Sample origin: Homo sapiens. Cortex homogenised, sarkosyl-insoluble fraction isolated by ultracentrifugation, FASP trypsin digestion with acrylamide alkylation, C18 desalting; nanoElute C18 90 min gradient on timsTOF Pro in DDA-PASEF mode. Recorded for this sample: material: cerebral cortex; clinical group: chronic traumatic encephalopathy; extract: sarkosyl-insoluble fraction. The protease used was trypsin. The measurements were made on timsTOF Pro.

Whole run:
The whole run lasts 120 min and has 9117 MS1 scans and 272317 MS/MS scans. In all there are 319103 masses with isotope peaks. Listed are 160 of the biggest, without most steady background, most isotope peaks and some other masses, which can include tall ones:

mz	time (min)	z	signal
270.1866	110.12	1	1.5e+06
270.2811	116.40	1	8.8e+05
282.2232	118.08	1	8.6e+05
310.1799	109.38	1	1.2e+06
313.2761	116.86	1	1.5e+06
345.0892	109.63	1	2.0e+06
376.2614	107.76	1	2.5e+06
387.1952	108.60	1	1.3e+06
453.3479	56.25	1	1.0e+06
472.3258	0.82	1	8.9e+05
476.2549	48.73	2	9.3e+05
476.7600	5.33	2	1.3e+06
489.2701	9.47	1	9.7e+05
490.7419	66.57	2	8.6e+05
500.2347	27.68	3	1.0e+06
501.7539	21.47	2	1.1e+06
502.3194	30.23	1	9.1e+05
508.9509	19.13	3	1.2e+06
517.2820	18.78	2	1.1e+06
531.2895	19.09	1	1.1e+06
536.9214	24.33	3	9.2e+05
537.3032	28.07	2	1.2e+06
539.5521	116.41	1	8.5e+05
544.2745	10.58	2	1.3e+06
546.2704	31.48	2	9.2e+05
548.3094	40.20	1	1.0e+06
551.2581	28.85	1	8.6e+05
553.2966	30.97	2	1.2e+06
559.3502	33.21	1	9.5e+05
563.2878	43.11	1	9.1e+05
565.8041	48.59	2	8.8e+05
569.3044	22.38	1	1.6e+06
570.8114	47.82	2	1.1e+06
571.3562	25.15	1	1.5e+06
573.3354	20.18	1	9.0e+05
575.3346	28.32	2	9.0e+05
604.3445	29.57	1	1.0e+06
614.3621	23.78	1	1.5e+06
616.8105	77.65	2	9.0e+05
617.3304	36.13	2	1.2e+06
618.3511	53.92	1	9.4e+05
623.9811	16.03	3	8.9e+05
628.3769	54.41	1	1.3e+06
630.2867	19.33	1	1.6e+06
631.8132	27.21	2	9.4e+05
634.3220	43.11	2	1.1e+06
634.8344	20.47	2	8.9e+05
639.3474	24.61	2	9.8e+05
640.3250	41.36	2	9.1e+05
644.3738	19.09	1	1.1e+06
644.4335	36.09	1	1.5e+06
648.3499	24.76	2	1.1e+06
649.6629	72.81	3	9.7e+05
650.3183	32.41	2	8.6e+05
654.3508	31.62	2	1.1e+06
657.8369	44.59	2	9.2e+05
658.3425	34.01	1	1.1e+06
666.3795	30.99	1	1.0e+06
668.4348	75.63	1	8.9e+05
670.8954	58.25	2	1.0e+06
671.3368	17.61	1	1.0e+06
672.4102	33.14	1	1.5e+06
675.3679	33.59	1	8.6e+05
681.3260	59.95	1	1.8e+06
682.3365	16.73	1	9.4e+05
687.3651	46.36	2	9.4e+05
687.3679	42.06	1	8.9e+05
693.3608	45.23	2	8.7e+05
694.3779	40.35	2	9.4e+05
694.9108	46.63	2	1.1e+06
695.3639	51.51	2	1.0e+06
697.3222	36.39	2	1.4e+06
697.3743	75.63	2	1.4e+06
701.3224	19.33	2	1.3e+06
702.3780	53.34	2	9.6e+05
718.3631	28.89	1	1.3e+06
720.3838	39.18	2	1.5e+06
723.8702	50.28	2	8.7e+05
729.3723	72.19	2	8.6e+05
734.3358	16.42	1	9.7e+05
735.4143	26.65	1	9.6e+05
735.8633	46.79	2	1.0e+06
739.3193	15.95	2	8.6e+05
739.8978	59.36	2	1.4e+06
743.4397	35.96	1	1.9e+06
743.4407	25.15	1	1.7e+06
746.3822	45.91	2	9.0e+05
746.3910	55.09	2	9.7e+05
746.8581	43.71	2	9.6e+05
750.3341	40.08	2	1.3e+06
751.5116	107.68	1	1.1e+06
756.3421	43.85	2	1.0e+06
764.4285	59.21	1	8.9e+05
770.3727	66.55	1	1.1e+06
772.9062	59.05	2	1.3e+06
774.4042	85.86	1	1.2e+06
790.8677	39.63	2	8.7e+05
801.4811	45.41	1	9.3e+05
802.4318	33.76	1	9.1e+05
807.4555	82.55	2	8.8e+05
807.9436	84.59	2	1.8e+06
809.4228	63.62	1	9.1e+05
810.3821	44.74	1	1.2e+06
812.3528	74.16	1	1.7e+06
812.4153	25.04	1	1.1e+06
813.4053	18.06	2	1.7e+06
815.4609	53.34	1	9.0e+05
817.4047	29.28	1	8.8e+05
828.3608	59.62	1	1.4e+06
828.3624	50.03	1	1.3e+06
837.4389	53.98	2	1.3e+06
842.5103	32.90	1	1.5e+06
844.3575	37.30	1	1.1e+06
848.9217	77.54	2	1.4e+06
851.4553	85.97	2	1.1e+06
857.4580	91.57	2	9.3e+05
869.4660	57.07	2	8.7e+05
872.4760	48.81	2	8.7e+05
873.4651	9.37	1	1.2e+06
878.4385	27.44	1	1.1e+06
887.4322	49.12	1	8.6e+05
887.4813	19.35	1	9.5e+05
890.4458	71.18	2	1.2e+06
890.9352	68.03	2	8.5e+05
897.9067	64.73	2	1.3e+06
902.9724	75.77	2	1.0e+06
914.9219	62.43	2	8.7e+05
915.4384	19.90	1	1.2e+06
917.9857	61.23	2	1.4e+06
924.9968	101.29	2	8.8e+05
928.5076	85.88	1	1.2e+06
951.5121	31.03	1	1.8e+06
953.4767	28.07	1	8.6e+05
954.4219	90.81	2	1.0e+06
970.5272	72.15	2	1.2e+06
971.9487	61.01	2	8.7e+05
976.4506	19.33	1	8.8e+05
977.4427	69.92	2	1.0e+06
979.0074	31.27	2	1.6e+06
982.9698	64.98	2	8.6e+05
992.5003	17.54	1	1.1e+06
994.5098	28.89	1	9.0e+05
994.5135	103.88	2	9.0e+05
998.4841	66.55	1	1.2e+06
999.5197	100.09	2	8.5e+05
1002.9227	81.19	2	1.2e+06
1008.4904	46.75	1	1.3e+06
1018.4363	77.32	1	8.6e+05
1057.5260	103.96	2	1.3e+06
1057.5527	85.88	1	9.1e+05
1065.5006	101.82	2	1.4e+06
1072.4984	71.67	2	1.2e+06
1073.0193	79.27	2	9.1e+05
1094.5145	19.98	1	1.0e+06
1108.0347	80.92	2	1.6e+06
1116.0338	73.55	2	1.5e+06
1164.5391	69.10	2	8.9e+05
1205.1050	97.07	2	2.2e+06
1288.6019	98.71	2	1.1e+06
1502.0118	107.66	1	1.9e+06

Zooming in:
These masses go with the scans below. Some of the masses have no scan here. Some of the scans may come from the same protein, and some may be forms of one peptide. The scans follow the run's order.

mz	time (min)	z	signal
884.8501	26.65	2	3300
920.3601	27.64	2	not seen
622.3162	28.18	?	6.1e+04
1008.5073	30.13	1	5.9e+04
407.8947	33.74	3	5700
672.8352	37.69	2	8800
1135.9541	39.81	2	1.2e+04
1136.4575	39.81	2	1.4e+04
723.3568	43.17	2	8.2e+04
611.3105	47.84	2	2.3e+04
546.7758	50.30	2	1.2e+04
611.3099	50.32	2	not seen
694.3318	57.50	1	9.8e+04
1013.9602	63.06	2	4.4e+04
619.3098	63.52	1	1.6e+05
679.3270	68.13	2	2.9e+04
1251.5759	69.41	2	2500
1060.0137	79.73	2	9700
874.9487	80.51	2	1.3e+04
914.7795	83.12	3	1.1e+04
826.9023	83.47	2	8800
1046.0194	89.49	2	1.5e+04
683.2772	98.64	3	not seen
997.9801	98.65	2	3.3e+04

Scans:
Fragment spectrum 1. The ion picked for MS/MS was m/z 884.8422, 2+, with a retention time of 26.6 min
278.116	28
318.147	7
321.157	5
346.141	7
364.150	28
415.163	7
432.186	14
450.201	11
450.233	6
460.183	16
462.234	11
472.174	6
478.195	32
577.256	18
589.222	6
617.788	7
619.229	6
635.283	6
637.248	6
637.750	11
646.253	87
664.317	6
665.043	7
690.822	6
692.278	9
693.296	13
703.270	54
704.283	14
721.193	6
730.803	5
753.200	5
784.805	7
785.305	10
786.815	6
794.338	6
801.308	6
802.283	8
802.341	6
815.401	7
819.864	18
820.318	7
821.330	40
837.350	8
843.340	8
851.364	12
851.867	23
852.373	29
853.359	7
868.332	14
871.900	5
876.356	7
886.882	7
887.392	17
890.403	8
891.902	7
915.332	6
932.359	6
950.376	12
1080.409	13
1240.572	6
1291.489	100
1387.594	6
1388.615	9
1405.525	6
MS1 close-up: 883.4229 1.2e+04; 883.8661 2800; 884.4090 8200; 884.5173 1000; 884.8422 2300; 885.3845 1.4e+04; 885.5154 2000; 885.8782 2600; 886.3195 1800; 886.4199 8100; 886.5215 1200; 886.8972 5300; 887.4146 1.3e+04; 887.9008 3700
Peak assignments: int YN 278.116; b3-18 346.141; b3 364.150; a4 450.201; b4-18 460.183; y4 462.234; b4 478.195; y5 577.256; y11-18^2 637.248; y11^2 646.253; y6 692.278; y12^2 703.270; y13^2 784.805; y13^2 iso1 785.305; b7-18 801.308; b7-17 802.283; y14^2 820.318; y7 821.330; y8-18 932.359; y8 950.376; y11 1291.489; y12 1405.525
Candidate sequences: {"EAYNPDEEEDDAESR": "near certain"}
Protein: cAMP-dependent protein kinase type II-beta regulatory subunit (PRKAR2B, P31323)

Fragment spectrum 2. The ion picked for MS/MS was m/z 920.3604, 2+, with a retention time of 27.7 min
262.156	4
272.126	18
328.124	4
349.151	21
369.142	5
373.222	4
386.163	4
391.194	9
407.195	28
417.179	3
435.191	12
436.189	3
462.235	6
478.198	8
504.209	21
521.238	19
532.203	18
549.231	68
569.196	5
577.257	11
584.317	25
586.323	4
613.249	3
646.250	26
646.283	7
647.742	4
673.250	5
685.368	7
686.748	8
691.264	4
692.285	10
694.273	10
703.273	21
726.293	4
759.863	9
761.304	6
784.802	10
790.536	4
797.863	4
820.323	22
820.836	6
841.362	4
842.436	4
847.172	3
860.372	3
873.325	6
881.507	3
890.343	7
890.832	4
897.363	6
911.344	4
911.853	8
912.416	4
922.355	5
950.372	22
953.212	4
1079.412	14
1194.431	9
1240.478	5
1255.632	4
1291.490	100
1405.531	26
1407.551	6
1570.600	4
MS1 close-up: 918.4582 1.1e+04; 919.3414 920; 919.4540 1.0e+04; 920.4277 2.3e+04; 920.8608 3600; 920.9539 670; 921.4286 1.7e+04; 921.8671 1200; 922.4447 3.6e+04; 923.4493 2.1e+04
Relative to scan 1, this peptide measures about 71.04 Da heavier. Recurring here: scan 1's y6, y8, y11, y11^2, y12, y12^2, y13^2 and y14^2. Moved by the same mass: that scan's b3 to 435.191 (b4 here), b4 to 549.231 (b5 here).
Peak assignments: y2 262.156; b3 272.126; int AYN 349.151; y3 391.194; a4 407.195; b4-18 417.179; b4 435.191; y4 462.235; a5 521.238; b5-17 532.203; b5 549.231; y5 577.257; y11^2 646.250; b6 646.283; y6 692.285; y12-18^2 694.273; y12^2 703.273; b7 761.304; y13^2 784.802; y14^2 820.323; b8-17 873.325; b8 890.343; p-18^2 911.344; p-17^2 911.853; y8 950.372; y9 1079.412; y10 1194.431; y11 1291.490; y12 1405.531
Candidate sequences: {"AEAYNPDEEEDDAESR": "near certain"}
Protein: cAMP-dependent protein kinase type II-beta regulatory subunit (PRKAR2B, P31323)

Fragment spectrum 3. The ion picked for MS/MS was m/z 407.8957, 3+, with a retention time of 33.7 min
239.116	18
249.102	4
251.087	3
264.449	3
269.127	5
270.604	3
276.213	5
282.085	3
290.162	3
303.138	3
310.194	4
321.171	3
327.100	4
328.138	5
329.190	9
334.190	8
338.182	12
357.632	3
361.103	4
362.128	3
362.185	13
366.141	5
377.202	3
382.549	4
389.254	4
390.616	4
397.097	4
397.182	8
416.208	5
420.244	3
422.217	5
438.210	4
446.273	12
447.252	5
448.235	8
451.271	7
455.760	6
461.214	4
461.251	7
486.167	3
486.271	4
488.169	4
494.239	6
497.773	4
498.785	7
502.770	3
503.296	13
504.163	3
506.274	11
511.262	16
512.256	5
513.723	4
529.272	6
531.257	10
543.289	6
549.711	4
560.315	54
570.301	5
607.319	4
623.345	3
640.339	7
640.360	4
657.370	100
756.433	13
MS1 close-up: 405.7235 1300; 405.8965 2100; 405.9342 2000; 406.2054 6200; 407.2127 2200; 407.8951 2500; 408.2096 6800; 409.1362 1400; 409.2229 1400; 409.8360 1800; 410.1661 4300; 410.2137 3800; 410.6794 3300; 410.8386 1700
Peak assignments: none made
Candidate sequences: unidentified

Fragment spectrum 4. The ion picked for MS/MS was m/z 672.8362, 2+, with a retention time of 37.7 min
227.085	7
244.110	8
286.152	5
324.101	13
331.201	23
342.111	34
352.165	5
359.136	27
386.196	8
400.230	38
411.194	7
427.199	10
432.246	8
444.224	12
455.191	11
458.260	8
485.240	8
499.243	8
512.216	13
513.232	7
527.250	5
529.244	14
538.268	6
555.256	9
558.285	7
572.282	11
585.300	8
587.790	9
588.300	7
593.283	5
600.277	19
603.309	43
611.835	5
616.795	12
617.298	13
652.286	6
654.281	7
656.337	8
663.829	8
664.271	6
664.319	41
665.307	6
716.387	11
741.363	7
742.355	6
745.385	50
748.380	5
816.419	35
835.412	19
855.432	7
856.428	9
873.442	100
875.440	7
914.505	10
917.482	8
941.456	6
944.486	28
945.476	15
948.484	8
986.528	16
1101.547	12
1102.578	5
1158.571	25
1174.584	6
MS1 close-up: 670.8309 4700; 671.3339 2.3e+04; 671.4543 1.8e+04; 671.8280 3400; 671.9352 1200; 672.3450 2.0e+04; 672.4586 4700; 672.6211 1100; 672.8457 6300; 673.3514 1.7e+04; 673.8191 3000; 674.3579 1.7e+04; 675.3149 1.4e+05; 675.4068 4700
Peak assignments: b2 244.110; y3 331.201; b3 359.136; y4 432.246; b5 529.244; a6 572.282; y7-18 585.300; b6 600.277; y7 603.309; y8-18 656.337; p-18^2 663.829; p-17^2 664.319; b8 742.355; y9 745.385; y10 816.419; y11-18 855.432; y11-17 856.428; y11 873.442; y12 986.528; y13 1101.547; y14 1158.571
Candidate sequences: {"WGDLGAAAGGGTPSK": "near certain"}
Protein: cAMP-dependent protein kinase type II-beta regulatory subunit (PRKAR2B, P31323)

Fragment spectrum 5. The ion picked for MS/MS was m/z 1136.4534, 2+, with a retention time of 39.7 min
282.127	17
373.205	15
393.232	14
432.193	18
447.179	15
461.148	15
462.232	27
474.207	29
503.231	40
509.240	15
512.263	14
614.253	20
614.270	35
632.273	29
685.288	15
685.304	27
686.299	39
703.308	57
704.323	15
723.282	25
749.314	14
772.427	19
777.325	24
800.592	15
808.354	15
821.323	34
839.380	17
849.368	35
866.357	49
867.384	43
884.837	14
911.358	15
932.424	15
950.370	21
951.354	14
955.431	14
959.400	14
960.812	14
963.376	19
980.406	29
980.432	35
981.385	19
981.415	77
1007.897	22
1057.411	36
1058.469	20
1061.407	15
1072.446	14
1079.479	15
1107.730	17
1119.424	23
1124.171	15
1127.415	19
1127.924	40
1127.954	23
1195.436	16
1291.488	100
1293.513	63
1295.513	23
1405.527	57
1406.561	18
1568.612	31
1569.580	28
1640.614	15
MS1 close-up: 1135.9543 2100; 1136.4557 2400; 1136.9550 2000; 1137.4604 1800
Peak assignments: b4 432.193; y4 462.232; b5 503.231; b6-18 614.253; b6 632.273; b7-18 685.304; b7 703.308; y7 821.323; b8 866.357; y15^2 884.837; y16-18^2 911.358; y8 950.370; b9-17 963.376; b9 980.406; b9 iso1 981.415; y9-18 1061.407; y11 1291.488; y12 1405.527; y13 1568.612
Candidate sequences: {"ASVC(+71.04)AEAYNPDEEEDDAESR as its M+1 isotope": "toss-up", "ASVC(+71.04)AEAYN(+0.98)PDEEEDDAESR": "long shot"}
Protein: cAMP-dependent protein kinase type II-beta regulatory subunit (PRKAR2B, P31323), if the peptide is right

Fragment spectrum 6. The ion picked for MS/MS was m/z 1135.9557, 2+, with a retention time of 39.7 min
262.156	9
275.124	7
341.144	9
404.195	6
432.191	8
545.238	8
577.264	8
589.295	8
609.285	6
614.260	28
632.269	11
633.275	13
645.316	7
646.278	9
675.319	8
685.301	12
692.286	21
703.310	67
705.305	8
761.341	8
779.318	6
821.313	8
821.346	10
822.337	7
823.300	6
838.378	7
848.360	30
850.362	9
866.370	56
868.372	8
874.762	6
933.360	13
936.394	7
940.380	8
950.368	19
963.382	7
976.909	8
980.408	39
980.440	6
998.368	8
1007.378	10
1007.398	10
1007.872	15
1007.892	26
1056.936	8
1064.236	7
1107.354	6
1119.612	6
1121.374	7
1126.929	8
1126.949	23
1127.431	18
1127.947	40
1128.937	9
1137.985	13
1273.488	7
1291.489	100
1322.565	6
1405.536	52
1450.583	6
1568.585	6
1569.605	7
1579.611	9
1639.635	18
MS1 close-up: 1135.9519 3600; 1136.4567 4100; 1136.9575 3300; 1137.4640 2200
Against scan 2, this peptide measures about 431.19 Da heavier. Recurring here: that scan's y2, y5, y6, y8, y11 and y12. Moved by the same mass: that scan's b3 to 703.310 (b7 here), b4 to 866.370 (b8 here), b5 to 980.408 (b9 here).
Peak assignments: y2 262.156; a4 404.195; b4 432.191; y5 577.264; b6-18 614.260; b6 632.269; b7-18 685.301; y6 692.286; b7 703.310; y7 821.313; a8 838.378; b8-18 848.360; b8 866.370; y8-17 933.360; y8 950.368; b9-17 963.382; b9 980.408; y17-18^2 998.368; y17^2 1007.378; y17^2 iso1 1007.872; y18^2 1056.936; p-18^2 1126.949; p-17^2 1127.431; y11-18 1273.488; y11 1291.489; y12 1405.536; b13 1450.583; y13 1568.585; b14 1579.611; y14 1639.635
Candidate sequences: {"ASVC(+71.04)AEAYNPDEEEDDAESR": "near certain"}
Protein: cAMP-dependent protein kinase type II-beta regulatory subunit (PRKAR2B, P31323)

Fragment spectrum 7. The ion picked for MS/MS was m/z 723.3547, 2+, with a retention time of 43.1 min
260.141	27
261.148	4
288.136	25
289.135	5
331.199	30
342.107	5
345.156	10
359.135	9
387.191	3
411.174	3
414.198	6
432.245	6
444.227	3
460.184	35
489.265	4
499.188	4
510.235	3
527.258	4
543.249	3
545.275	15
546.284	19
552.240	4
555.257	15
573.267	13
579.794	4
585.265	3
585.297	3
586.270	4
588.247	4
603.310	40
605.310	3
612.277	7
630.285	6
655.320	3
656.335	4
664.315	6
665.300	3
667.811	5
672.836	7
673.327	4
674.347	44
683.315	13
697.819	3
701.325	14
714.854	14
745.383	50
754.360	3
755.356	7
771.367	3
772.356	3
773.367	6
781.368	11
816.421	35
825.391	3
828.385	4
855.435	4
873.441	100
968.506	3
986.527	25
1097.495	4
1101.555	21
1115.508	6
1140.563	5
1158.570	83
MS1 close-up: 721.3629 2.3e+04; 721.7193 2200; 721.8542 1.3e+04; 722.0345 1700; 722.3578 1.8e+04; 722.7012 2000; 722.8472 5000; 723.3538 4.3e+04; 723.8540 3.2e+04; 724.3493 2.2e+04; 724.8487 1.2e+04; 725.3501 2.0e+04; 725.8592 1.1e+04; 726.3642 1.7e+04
Relative to scan 4, this peptide measures about 101.04 Da heavier. Recurring here: scan 4's y4, y7, y9, y10, y11, y12, y13 and y14. Moved by the same mass: scan 4's b2 to 345.156 (b3 here), b3 to 460.184 (b4 here), b5 to 630.285 (b6 here), b6 to 701.325 (b7 here).
Peak assignments: a2 260.141; b2 288.136; y3 331.199; b3 345.156; int WGD 359.135; y4 432.245; b4 460.184; y5 489.265; a5 545.275; y6 546.284; b5-18 555.257; b5 573.267; y14^2 579.794; y7-18 585.297; y7 603.310; b6-18 612.277; b6 630.285; y8-18 656.335; y15-17^2 664.315; y15^2 672.836; a7 673.327; y8 674.347; b7-18 683.315; b7 701.325; p-17^2 714.854; y9 745.383; b8-18 754.360; b8 772.356; y10 816.421; b9-18 825.391; y11-18 855.435; y11 873.441; y12-18 968.506; y12 986.527; b13-18 1097.495; y13 1101.555; b13 1115.508; y14-18 1140.563; y14 1158.570
Candidate sequences: {"TWGDLGAAAGGGTPSK": "near certain"}
Protein: cAMP-dependent protein kinase type II-beta regulatory subunit (PRKAR2B, P31323)

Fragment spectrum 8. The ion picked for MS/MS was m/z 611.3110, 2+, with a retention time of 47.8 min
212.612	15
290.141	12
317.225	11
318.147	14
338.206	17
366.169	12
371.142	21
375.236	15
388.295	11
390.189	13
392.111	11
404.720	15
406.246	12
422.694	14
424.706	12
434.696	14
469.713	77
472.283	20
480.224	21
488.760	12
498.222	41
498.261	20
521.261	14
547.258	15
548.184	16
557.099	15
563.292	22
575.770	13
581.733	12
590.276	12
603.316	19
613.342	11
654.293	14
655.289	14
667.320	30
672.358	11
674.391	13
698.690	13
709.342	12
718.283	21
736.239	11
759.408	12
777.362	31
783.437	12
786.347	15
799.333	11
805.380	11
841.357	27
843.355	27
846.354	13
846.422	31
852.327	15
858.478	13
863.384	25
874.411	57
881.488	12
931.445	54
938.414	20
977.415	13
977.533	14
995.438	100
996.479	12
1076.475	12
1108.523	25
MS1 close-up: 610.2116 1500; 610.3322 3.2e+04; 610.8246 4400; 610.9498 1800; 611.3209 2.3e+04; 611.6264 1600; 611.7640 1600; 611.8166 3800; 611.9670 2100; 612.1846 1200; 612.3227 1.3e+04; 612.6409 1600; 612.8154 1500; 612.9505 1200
Peak assignments: y7^2 469.713; y8^2 498.222; y5-64 603.316; y5 667.320; y6-64 777.362; y6 841.357; y8-64 931.445; y7 938.414; y8-18 977.415; y8 995.438; y9 1108.523
Candidate sequences: {"LLGPC(+71.04)MEIM(+15.99)K": "toss-up", "LLGPC(+71.04)M(+15.99)EIMK": "toss-up"}
Protein: cAMP-dependent protein kinase type II-beta regulatory subunit (PRKAR2B, P31323)

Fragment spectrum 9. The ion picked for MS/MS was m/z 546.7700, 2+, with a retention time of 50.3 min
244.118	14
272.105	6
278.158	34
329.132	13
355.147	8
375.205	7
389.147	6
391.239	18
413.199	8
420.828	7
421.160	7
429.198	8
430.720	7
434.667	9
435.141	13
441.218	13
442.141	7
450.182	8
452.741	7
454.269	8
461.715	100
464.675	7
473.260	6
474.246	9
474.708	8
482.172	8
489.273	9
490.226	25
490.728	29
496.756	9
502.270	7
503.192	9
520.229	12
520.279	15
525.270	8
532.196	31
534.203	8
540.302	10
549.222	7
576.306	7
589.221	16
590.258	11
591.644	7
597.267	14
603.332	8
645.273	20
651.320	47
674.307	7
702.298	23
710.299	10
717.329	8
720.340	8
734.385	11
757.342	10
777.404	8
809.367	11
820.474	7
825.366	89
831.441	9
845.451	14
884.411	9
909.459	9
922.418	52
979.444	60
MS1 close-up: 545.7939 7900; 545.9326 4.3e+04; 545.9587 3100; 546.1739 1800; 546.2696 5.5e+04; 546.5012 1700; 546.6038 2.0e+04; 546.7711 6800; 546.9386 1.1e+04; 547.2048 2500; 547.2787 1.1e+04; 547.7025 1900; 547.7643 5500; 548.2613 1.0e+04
Peak assignments: int PC(+71.04) 272.105; y2 278.158; y3 391.239; int C(+71.04)ME 435.141; y7^2 461.715; y8^2 490.226; y8^2 iso1 490.728; y4-18 502.270; y4 520.279; int PC(+71.04)MEI 645.273; y5 651.320; a6 674.307; b6 702.298; y6 825.366; y7 922.418; y8 979.444
Candidate sequences: {"LGPC(+71.04)MEIMK": "near certain"}
Protein: cAMP-dependent protein kinase type II-beta regulatory subunit (PRKAR2B, P31323)

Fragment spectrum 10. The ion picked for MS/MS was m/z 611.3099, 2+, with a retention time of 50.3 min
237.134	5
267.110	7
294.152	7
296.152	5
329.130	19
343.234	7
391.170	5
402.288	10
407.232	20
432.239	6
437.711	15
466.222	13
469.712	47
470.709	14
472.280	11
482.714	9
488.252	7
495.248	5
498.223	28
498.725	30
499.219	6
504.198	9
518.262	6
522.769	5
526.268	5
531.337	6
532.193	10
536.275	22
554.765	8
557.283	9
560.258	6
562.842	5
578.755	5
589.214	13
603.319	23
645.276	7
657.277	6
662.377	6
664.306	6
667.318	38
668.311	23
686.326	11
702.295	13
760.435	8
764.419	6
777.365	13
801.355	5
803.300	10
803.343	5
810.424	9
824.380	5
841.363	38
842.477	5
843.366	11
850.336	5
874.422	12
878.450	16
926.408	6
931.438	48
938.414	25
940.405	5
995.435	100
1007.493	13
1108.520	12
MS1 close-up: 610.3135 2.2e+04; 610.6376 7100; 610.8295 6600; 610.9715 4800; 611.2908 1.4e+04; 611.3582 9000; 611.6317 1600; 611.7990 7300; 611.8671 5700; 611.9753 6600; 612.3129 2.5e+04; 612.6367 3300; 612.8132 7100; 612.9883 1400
Compared with scan 9, the neutral mass is about 129.08 Da heavier. Shifted by that mass, divided by the ion's charge: that scan's y2 to 407.232 (y3 here), y8 to 1108.520 (y9 here), y8^2 to 554.765 (y9^2 here).
Peak assignments: y2 294.152; int GPC(+71.04) 329.130; y3-64 343.234; y3 407.232; y7-64^2 437.711; y8-64^2 466.222; y7^2 469.712; y4-64 472.280; y8^2 498.223; y8^2 iso1 498.725; y4-18 518.262; y9-64^2 522.769; int PC(+71.04)ME 532.193; y4 536.275; y9^2 554.765; y5-64 603.319; int PC(+71.04)MEI 645.276; y5 667.318; y6-64 777.365; y6 841.363; y7-64 874.422; y8-64 931.438; y7 938.414; y8 995.435; y9 1108.520
Candidate sequences: {"LLGPC(+71.04)MEIM(+15.99)K": "near certain"}
Protein: cAMP-dependent protein kinase type II-beta regulatory subunit (PRKAR2B, P31323)

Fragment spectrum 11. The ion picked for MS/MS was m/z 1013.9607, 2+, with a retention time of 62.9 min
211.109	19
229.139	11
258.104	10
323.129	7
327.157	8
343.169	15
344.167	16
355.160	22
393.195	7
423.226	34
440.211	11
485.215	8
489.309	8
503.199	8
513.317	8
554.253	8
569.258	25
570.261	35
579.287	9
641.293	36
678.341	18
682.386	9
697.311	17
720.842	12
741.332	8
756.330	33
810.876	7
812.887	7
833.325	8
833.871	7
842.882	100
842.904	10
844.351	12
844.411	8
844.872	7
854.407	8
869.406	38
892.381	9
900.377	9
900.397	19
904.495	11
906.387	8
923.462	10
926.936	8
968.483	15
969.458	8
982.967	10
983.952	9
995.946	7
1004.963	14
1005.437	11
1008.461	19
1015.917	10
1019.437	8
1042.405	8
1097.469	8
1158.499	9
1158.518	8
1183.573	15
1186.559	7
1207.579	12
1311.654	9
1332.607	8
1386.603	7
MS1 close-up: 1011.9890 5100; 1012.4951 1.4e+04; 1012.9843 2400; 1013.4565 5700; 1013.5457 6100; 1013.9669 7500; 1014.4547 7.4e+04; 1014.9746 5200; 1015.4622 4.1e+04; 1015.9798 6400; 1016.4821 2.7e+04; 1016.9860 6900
Peak assignments: b2-17 211.109; int PEQ 355.160; y3 423.226; b4 440.211; b5 569.258; y4 570.261; y5 641.293; b6 697.311; y12-18^2 720.842; y6 756.330; y14-18^2 833.871; y14^2 842.882; b7 844.351; y7 869.406; y15^2 900.397; y8 968.483; p-18^2 1004.963; p-17^2 1005.437; b9-17 1042.405; b10 1158.518; y10 1183.573; b12 1386.603
Candidate sequences: {"NLDPEQM(+15.99)SQVLDAM(+15.99)FEK": "near certain"}
Protein: cAMP-dependent protein kinase type II-beta regulatory subunit (PRKAR2B, P31323)

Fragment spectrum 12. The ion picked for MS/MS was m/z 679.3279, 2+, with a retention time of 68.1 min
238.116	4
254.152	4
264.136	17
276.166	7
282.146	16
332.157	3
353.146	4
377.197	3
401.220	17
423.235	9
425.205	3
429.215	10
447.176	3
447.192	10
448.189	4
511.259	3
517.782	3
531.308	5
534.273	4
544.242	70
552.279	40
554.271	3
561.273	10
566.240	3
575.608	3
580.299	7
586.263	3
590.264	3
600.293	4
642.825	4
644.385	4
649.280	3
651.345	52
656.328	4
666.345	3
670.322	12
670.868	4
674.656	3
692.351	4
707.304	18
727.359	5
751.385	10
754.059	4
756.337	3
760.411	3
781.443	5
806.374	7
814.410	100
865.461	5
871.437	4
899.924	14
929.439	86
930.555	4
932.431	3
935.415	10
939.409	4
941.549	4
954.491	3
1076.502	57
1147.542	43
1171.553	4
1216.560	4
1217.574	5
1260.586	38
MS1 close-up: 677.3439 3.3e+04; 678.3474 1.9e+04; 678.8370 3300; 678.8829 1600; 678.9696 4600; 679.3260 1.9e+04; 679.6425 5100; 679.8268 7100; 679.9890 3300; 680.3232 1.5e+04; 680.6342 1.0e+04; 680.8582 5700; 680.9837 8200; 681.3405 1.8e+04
Peak assignments: none made
Candidate sequences: no confident match

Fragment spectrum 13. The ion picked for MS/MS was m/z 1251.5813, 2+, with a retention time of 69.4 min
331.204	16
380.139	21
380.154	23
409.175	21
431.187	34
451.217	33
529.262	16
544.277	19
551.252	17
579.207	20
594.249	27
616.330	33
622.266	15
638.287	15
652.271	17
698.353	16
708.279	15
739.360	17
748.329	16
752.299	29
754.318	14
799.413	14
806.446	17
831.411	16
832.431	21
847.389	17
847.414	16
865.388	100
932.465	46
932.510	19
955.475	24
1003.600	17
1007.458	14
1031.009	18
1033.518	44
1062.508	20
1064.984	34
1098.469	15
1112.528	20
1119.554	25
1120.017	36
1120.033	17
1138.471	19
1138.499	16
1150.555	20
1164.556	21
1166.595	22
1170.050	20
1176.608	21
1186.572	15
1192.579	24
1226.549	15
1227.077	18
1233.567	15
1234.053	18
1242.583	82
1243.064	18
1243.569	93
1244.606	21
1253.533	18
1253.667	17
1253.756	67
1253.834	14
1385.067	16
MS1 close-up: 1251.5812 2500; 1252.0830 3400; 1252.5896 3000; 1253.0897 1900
Peak assignments: y3 331.204; b3 380.139; b5 594.249; y6 616.330; b7 752.299; y8 831.411; b8-18 847.389; b8 865.388; y9 932.465; y10 1033.518; b11 1138.499; y11 1164.556; y23^2 1170.050; b12-18 1233.567; p-18^2 1242.583; p-17^2 1243.064
Candidate sequences: {"YTDVDTGLGTDLSMTTQSGDLPSK": "near certain"}
Protein: Voltage-dependent P/Q-type calcium channel subunit alpha-1A (CACNA1A, O00555)

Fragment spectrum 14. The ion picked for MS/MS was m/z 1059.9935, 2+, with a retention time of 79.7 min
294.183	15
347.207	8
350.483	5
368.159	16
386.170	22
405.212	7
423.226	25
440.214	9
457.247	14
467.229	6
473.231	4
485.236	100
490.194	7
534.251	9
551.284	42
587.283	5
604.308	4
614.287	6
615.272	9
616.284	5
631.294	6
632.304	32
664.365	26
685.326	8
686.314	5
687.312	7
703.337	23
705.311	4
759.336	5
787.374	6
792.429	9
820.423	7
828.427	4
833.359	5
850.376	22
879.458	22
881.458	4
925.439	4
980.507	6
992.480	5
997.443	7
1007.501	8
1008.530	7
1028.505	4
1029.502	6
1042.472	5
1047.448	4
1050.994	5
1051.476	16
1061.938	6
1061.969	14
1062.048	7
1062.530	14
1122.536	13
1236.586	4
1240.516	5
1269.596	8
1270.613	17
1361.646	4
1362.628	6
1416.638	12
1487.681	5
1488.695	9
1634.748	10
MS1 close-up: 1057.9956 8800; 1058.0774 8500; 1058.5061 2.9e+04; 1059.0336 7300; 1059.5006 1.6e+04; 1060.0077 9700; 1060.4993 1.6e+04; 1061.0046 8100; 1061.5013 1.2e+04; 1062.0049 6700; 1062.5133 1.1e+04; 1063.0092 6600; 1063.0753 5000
Peak assignments: y2 294.183; y3-18 405.212; y3 423.226; y4-17 534.251; y4 551.284; y5 664.365; y6 792.429; b8-17 833.359; b8 850.376; y7 879.458; b9 997.443; y8 1007.501; p-18^2 1050.994; p-17^2 1051.476; y9 1122.536; b11 1240.516; y10 1269.596
Candidate sequences: {"(+27.99)-ATSNVFAMFDQSQIQEFK": "long shot", "ATS(+27.99)NVFAMFDQSQIQEFK": "long shot"}
Protein: Myosin regulatory light polypeptide 9 (MYL9, P24844) (or a close relative), if the peptide is right

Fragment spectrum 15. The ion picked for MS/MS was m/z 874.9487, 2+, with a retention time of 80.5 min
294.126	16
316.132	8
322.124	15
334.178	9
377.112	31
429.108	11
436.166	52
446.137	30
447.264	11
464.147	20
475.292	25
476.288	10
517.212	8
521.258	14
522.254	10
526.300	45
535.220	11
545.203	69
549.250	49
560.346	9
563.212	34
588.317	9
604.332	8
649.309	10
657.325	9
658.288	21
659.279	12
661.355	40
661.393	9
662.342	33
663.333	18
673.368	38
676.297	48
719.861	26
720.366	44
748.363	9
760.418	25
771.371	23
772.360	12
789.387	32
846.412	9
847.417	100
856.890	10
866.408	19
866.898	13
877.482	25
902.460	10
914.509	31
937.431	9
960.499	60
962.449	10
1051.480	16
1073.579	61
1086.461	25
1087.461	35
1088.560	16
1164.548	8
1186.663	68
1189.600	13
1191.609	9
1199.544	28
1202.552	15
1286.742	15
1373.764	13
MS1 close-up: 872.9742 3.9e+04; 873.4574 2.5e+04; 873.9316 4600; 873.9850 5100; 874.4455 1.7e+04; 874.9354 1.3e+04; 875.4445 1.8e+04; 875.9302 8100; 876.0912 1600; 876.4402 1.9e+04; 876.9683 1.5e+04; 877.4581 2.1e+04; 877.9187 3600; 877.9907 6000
Peak assignments: int C(+71.04)F-28 294.126; int C(+71.04)F 322.124; b3 377.112; b4-18 446.137; b4 464.147; y5 526.300; a5 535.220; b5-18 545.203; b5 563.212; b6-18 658.288; b6-17 659.279; y6 673.368; b6 676.297; y13^2 760.418; b7-18 771.371; b7-17 772.360; b7 789.387; y7 847.417; b8 902.460; y8 960.499; y9 1073.579; y10 1186.663
Candidate sequences: {"DNM(+15.99)SVILIC(+71.04)FPNAPK": "near certain"}
Protein: Protein phosphatase 1A (PPM1A, P35813)
Another precursor seems to contribute: LGYILTC(+71.04)PSNLGTGLR (2+, m/z 874.97): b3 334.178; b4 447.264; b5 560.346; b6 661.393; y9 914.509; y10 1088.560; y11 1189.600

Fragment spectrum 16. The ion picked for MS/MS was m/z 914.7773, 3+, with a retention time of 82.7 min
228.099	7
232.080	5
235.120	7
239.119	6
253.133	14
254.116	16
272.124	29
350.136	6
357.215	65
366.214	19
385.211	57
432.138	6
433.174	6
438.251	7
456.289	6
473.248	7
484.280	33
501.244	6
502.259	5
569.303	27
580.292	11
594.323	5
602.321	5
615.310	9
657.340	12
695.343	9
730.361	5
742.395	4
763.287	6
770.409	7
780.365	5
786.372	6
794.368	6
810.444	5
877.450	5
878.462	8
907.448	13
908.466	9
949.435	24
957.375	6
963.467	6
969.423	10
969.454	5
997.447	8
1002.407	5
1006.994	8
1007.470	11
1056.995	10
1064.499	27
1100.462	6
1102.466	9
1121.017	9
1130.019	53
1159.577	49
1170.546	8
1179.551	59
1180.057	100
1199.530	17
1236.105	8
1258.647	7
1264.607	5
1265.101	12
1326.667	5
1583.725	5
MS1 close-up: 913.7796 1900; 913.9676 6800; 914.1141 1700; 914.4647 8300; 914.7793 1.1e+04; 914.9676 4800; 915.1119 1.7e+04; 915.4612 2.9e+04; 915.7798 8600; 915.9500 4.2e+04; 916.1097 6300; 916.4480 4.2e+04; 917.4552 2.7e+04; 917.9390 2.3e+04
Peak assignments: none made
Candidate sequences: no peptide assigned

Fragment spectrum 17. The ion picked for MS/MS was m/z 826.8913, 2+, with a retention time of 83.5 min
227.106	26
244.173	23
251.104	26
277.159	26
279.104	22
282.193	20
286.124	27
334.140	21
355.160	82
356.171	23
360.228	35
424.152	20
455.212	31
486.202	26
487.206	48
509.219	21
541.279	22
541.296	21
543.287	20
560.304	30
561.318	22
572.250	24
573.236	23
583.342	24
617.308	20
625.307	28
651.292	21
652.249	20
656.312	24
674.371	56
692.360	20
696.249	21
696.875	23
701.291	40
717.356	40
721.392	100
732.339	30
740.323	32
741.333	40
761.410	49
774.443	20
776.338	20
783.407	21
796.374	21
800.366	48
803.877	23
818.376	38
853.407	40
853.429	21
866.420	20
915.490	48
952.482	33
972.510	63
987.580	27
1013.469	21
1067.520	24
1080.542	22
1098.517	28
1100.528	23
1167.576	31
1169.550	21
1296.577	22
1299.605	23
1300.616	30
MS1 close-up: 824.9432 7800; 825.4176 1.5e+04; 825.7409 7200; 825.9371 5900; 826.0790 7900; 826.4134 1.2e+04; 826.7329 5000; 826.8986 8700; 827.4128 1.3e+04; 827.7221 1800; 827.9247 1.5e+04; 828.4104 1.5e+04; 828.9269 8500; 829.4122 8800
Peak assignments: b2 227.106; b3 355.160; b4 486.202; b5 573.236; y5 625.307; b6 701.291; y6 740.323; b7 800.366; p-17^2 818.376; y7 853.407; y8 952.482; y9 1080.542; y10 1167.576
Candidate sequences: {"PEQMSQVLDAMFEK": "near certain"}
Protein: cAMP-dependent protein kinase type II-beta regulatory subunit (PRKAR2B, P31323)

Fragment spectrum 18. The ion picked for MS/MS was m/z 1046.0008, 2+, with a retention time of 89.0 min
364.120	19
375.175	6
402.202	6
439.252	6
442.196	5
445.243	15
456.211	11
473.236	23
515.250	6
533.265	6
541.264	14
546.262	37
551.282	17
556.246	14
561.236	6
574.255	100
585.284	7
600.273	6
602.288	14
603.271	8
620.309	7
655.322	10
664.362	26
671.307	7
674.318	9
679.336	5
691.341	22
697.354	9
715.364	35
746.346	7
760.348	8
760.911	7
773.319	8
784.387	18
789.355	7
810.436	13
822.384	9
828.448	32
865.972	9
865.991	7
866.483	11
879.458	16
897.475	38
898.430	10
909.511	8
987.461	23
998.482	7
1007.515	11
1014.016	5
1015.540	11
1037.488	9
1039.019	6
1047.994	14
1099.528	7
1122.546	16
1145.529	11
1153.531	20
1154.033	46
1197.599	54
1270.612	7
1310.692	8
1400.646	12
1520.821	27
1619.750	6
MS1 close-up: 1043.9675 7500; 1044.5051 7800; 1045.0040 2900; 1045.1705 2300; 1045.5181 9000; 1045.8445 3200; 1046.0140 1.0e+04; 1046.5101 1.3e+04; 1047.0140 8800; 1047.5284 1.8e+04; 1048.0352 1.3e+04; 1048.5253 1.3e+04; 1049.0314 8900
Peak assignments: a5 445.243; b5-17 456.211; b5 473.236; y4-18 533.265; y4 551.282; b6-18 602.288; b6-17 603.271; b6 620.309; y5 664.362; b7-17 674.318; b7 691.341; b8 822.384; y7 879.458; y8 1007.515; p-17^2 1037.488; y9 1122.546; y11 1400.646
Candidate sequences: {"ATSNVFAMFDQSQIQEFK": "near certain"}
Protein: Myosin regulatory light polypeptide 9 (MYL9, P24844) (or a close relative)
Another precursor seems to contribute: LGGSAESLIPGFQSTQGDAFATTSFSAGTAEK (3+, m/z 1045.17): b6 515.250; b8 715.364; b9 828.448; y10 998.482; y11 1099.528

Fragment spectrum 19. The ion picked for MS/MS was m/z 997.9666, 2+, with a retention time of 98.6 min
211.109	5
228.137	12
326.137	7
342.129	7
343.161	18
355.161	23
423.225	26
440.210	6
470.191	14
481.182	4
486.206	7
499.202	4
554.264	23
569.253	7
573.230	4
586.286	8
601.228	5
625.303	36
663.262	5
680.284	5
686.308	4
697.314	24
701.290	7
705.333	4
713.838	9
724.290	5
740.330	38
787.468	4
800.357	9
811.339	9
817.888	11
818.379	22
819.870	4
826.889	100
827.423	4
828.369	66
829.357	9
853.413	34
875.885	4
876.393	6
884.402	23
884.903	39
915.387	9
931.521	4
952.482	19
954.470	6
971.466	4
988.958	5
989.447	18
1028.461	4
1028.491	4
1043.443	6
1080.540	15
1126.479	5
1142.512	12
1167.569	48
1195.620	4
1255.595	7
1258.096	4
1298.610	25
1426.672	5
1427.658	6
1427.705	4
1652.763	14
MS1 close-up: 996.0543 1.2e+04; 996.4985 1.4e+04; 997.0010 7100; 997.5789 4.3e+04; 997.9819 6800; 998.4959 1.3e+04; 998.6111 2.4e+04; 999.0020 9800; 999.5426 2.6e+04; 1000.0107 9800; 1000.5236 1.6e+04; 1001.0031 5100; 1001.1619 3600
Compared with scan 11, the neutral mass is about 31.99 Da lighter. The peaks in common include that scan's b4, b5, b6 and y3. Shifted by that mass, divided by the ion's charge: scan 11's y14^2 to 826.889, y15^2 to 884.402.
Peak assignments: b2-17 211.109; b2 228.137; b3-17 326.137; int DPE 342.129; b3 343.161; int PEQ 355.161; y3 423.225; b4 440.210; int DPEQ 470.191; y4 554.264; b5 569.253; int PEQMS 573.230; y5 625.303; b6-17 680.284; b6 697.314; int PEQMSQ 701.290; y12-17^2 705.333; y12^2 713.838; y6 740.330; b7-17 811.339; y14-18^2 817.888; y14-17^2 818.379; y14^2 826.889; y7 853.413; y15-17^2 875.885; y15-17^2 iso1 876.393; y15^2 884.402; y15^2 iso1 884.903; b8 915.387; y8 952.482; p-18^2 988.958; p-17^2 989.447; b9 1043.443; y9 1080.540; b10 1142.512; y10 1167.569; b11 1255.595; y11 1298.610; y12 1426.672; y14 1652.763
Candidate sequences: {"NLDPEQMSQVLDAMFEK": "near certain"}
Protein: cAMP-dependent protein kinase type II-beta regulatory subunit (PRKAR2B, P31323)

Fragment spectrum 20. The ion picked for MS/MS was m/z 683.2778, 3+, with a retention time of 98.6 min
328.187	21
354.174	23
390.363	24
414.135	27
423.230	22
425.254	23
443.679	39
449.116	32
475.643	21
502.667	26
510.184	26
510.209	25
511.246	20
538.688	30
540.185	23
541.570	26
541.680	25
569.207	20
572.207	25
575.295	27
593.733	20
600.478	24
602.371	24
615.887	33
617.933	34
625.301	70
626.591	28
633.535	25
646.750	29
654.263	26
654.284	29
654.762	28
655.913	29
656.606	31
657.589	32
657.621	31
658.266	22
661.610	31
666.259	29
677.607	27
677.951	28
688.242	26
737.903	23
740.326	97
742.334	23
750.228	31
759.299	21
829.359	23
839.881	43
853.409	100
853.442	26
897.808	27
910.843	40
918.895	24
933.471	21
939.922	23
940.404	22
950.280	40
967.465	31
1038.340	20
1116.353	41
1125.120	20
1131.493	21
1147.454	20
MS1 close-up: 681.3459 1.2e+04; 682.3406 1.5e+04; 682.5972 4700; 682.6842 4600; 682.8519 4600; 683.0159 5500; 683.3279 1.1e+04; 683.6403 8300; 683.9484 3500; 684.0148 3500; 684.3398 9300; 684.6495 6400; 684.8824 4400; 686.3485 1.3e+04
Peak assignments: int VLD 328.187; y3 423.230; y5 625.301; p-17^3 677.607; y6 740.326; b6 750.228; y7 853.409; y15^2 910.843; b8-18 950.280
Candidate sequences: {"NLDPEQMSQVLDAMFEK, carrying an iron(III) ion in place of three protons (+52.911 Da) at an undetermined site": "toss-up"}
Protein: cAMP-dependent protein kinase type II-beta regulatory subunit (PRKAR2B, P31323), if the peptide is right

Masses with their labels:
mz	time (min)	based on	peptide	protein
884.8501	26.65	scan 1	EAYNPDEEEDDAESR	PRKAR2B
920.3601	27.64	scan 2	AEAYNPDEEEDDAESR	PRKAR2B
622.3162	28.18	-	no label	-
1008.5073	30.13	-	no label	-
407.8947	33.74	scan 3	no label	-
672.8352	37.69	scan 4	WGDLGAAAGGGTPSK	PRKAR2B
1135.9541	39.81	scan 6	ASVC(+71.04)AEAYNPDEEEDDAESR	PRKAR2B
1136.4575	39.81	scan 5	ASVC(+71.04)AEAYNPDEEEDDAESR as its M+1 isotope (only a guess)	PRKAR2B, if the peptide is right
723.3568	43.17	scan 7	TWGDLGAAAGGGTPSK	PRKAR2B
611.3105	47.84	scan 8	LLGPC(+71.04)MEIM(+15.99)K (site uncertain)	PRKAR2B
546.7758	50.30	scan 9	LGPC(+71.04)MEIMK	PRKAR2B
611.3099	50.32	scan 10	LLGPC(+71.04)MEIM(+15.99)K	PRKAR2B
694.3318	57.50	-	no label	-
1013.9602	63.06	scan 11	NLDPEQM(+15.99)SQVLDAM(+15.99)FEK	PRKAR2B
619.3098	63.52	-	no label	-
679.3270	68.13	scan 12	no label	-
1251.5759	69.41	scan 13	YTDVDTGLGTDLSMTTQSGDLPSK	CACNA1A
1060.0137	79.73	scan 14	(+27.99)-ATSNVFAMFDQSQIQEFK (only a guess)	MYL9 (or a close relative), if the peptide is right
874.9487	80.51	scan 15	DNM(+15.99)SVILIC(+71.04)FPNAPK	PPM1A
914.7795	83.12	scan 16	no label	-
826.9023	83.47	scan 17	PEQMSQVLDAMFEK	PRKAR2B
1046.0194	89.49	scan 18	ATSNVFAMFDQSQIQEFK	MYL9 (or a close relative)
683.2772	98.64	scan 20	NLDPEQMSQVLDAMFEK with an iron(III) ion in place of three protons (+52.911 Da) (unlocalised) (only a guess)	PRKAR2B, if the peptide is right
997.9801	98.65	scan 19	NLDPEQMSQVLDAMFEK	PRKAR2B

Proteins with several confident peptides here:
- Scans 1, 2, 4, 6, 7, 8, 9, 10, 11, 17 and 19: 9 peptides of cAMP-dependent protein kinase type II-beta regulatory subunit (PRKAR2B, P31323). These scans cover residues 57-72, 113-132, 157-173 and 384-393 of its 418 residues. Scans 5 and 20 may belong here too.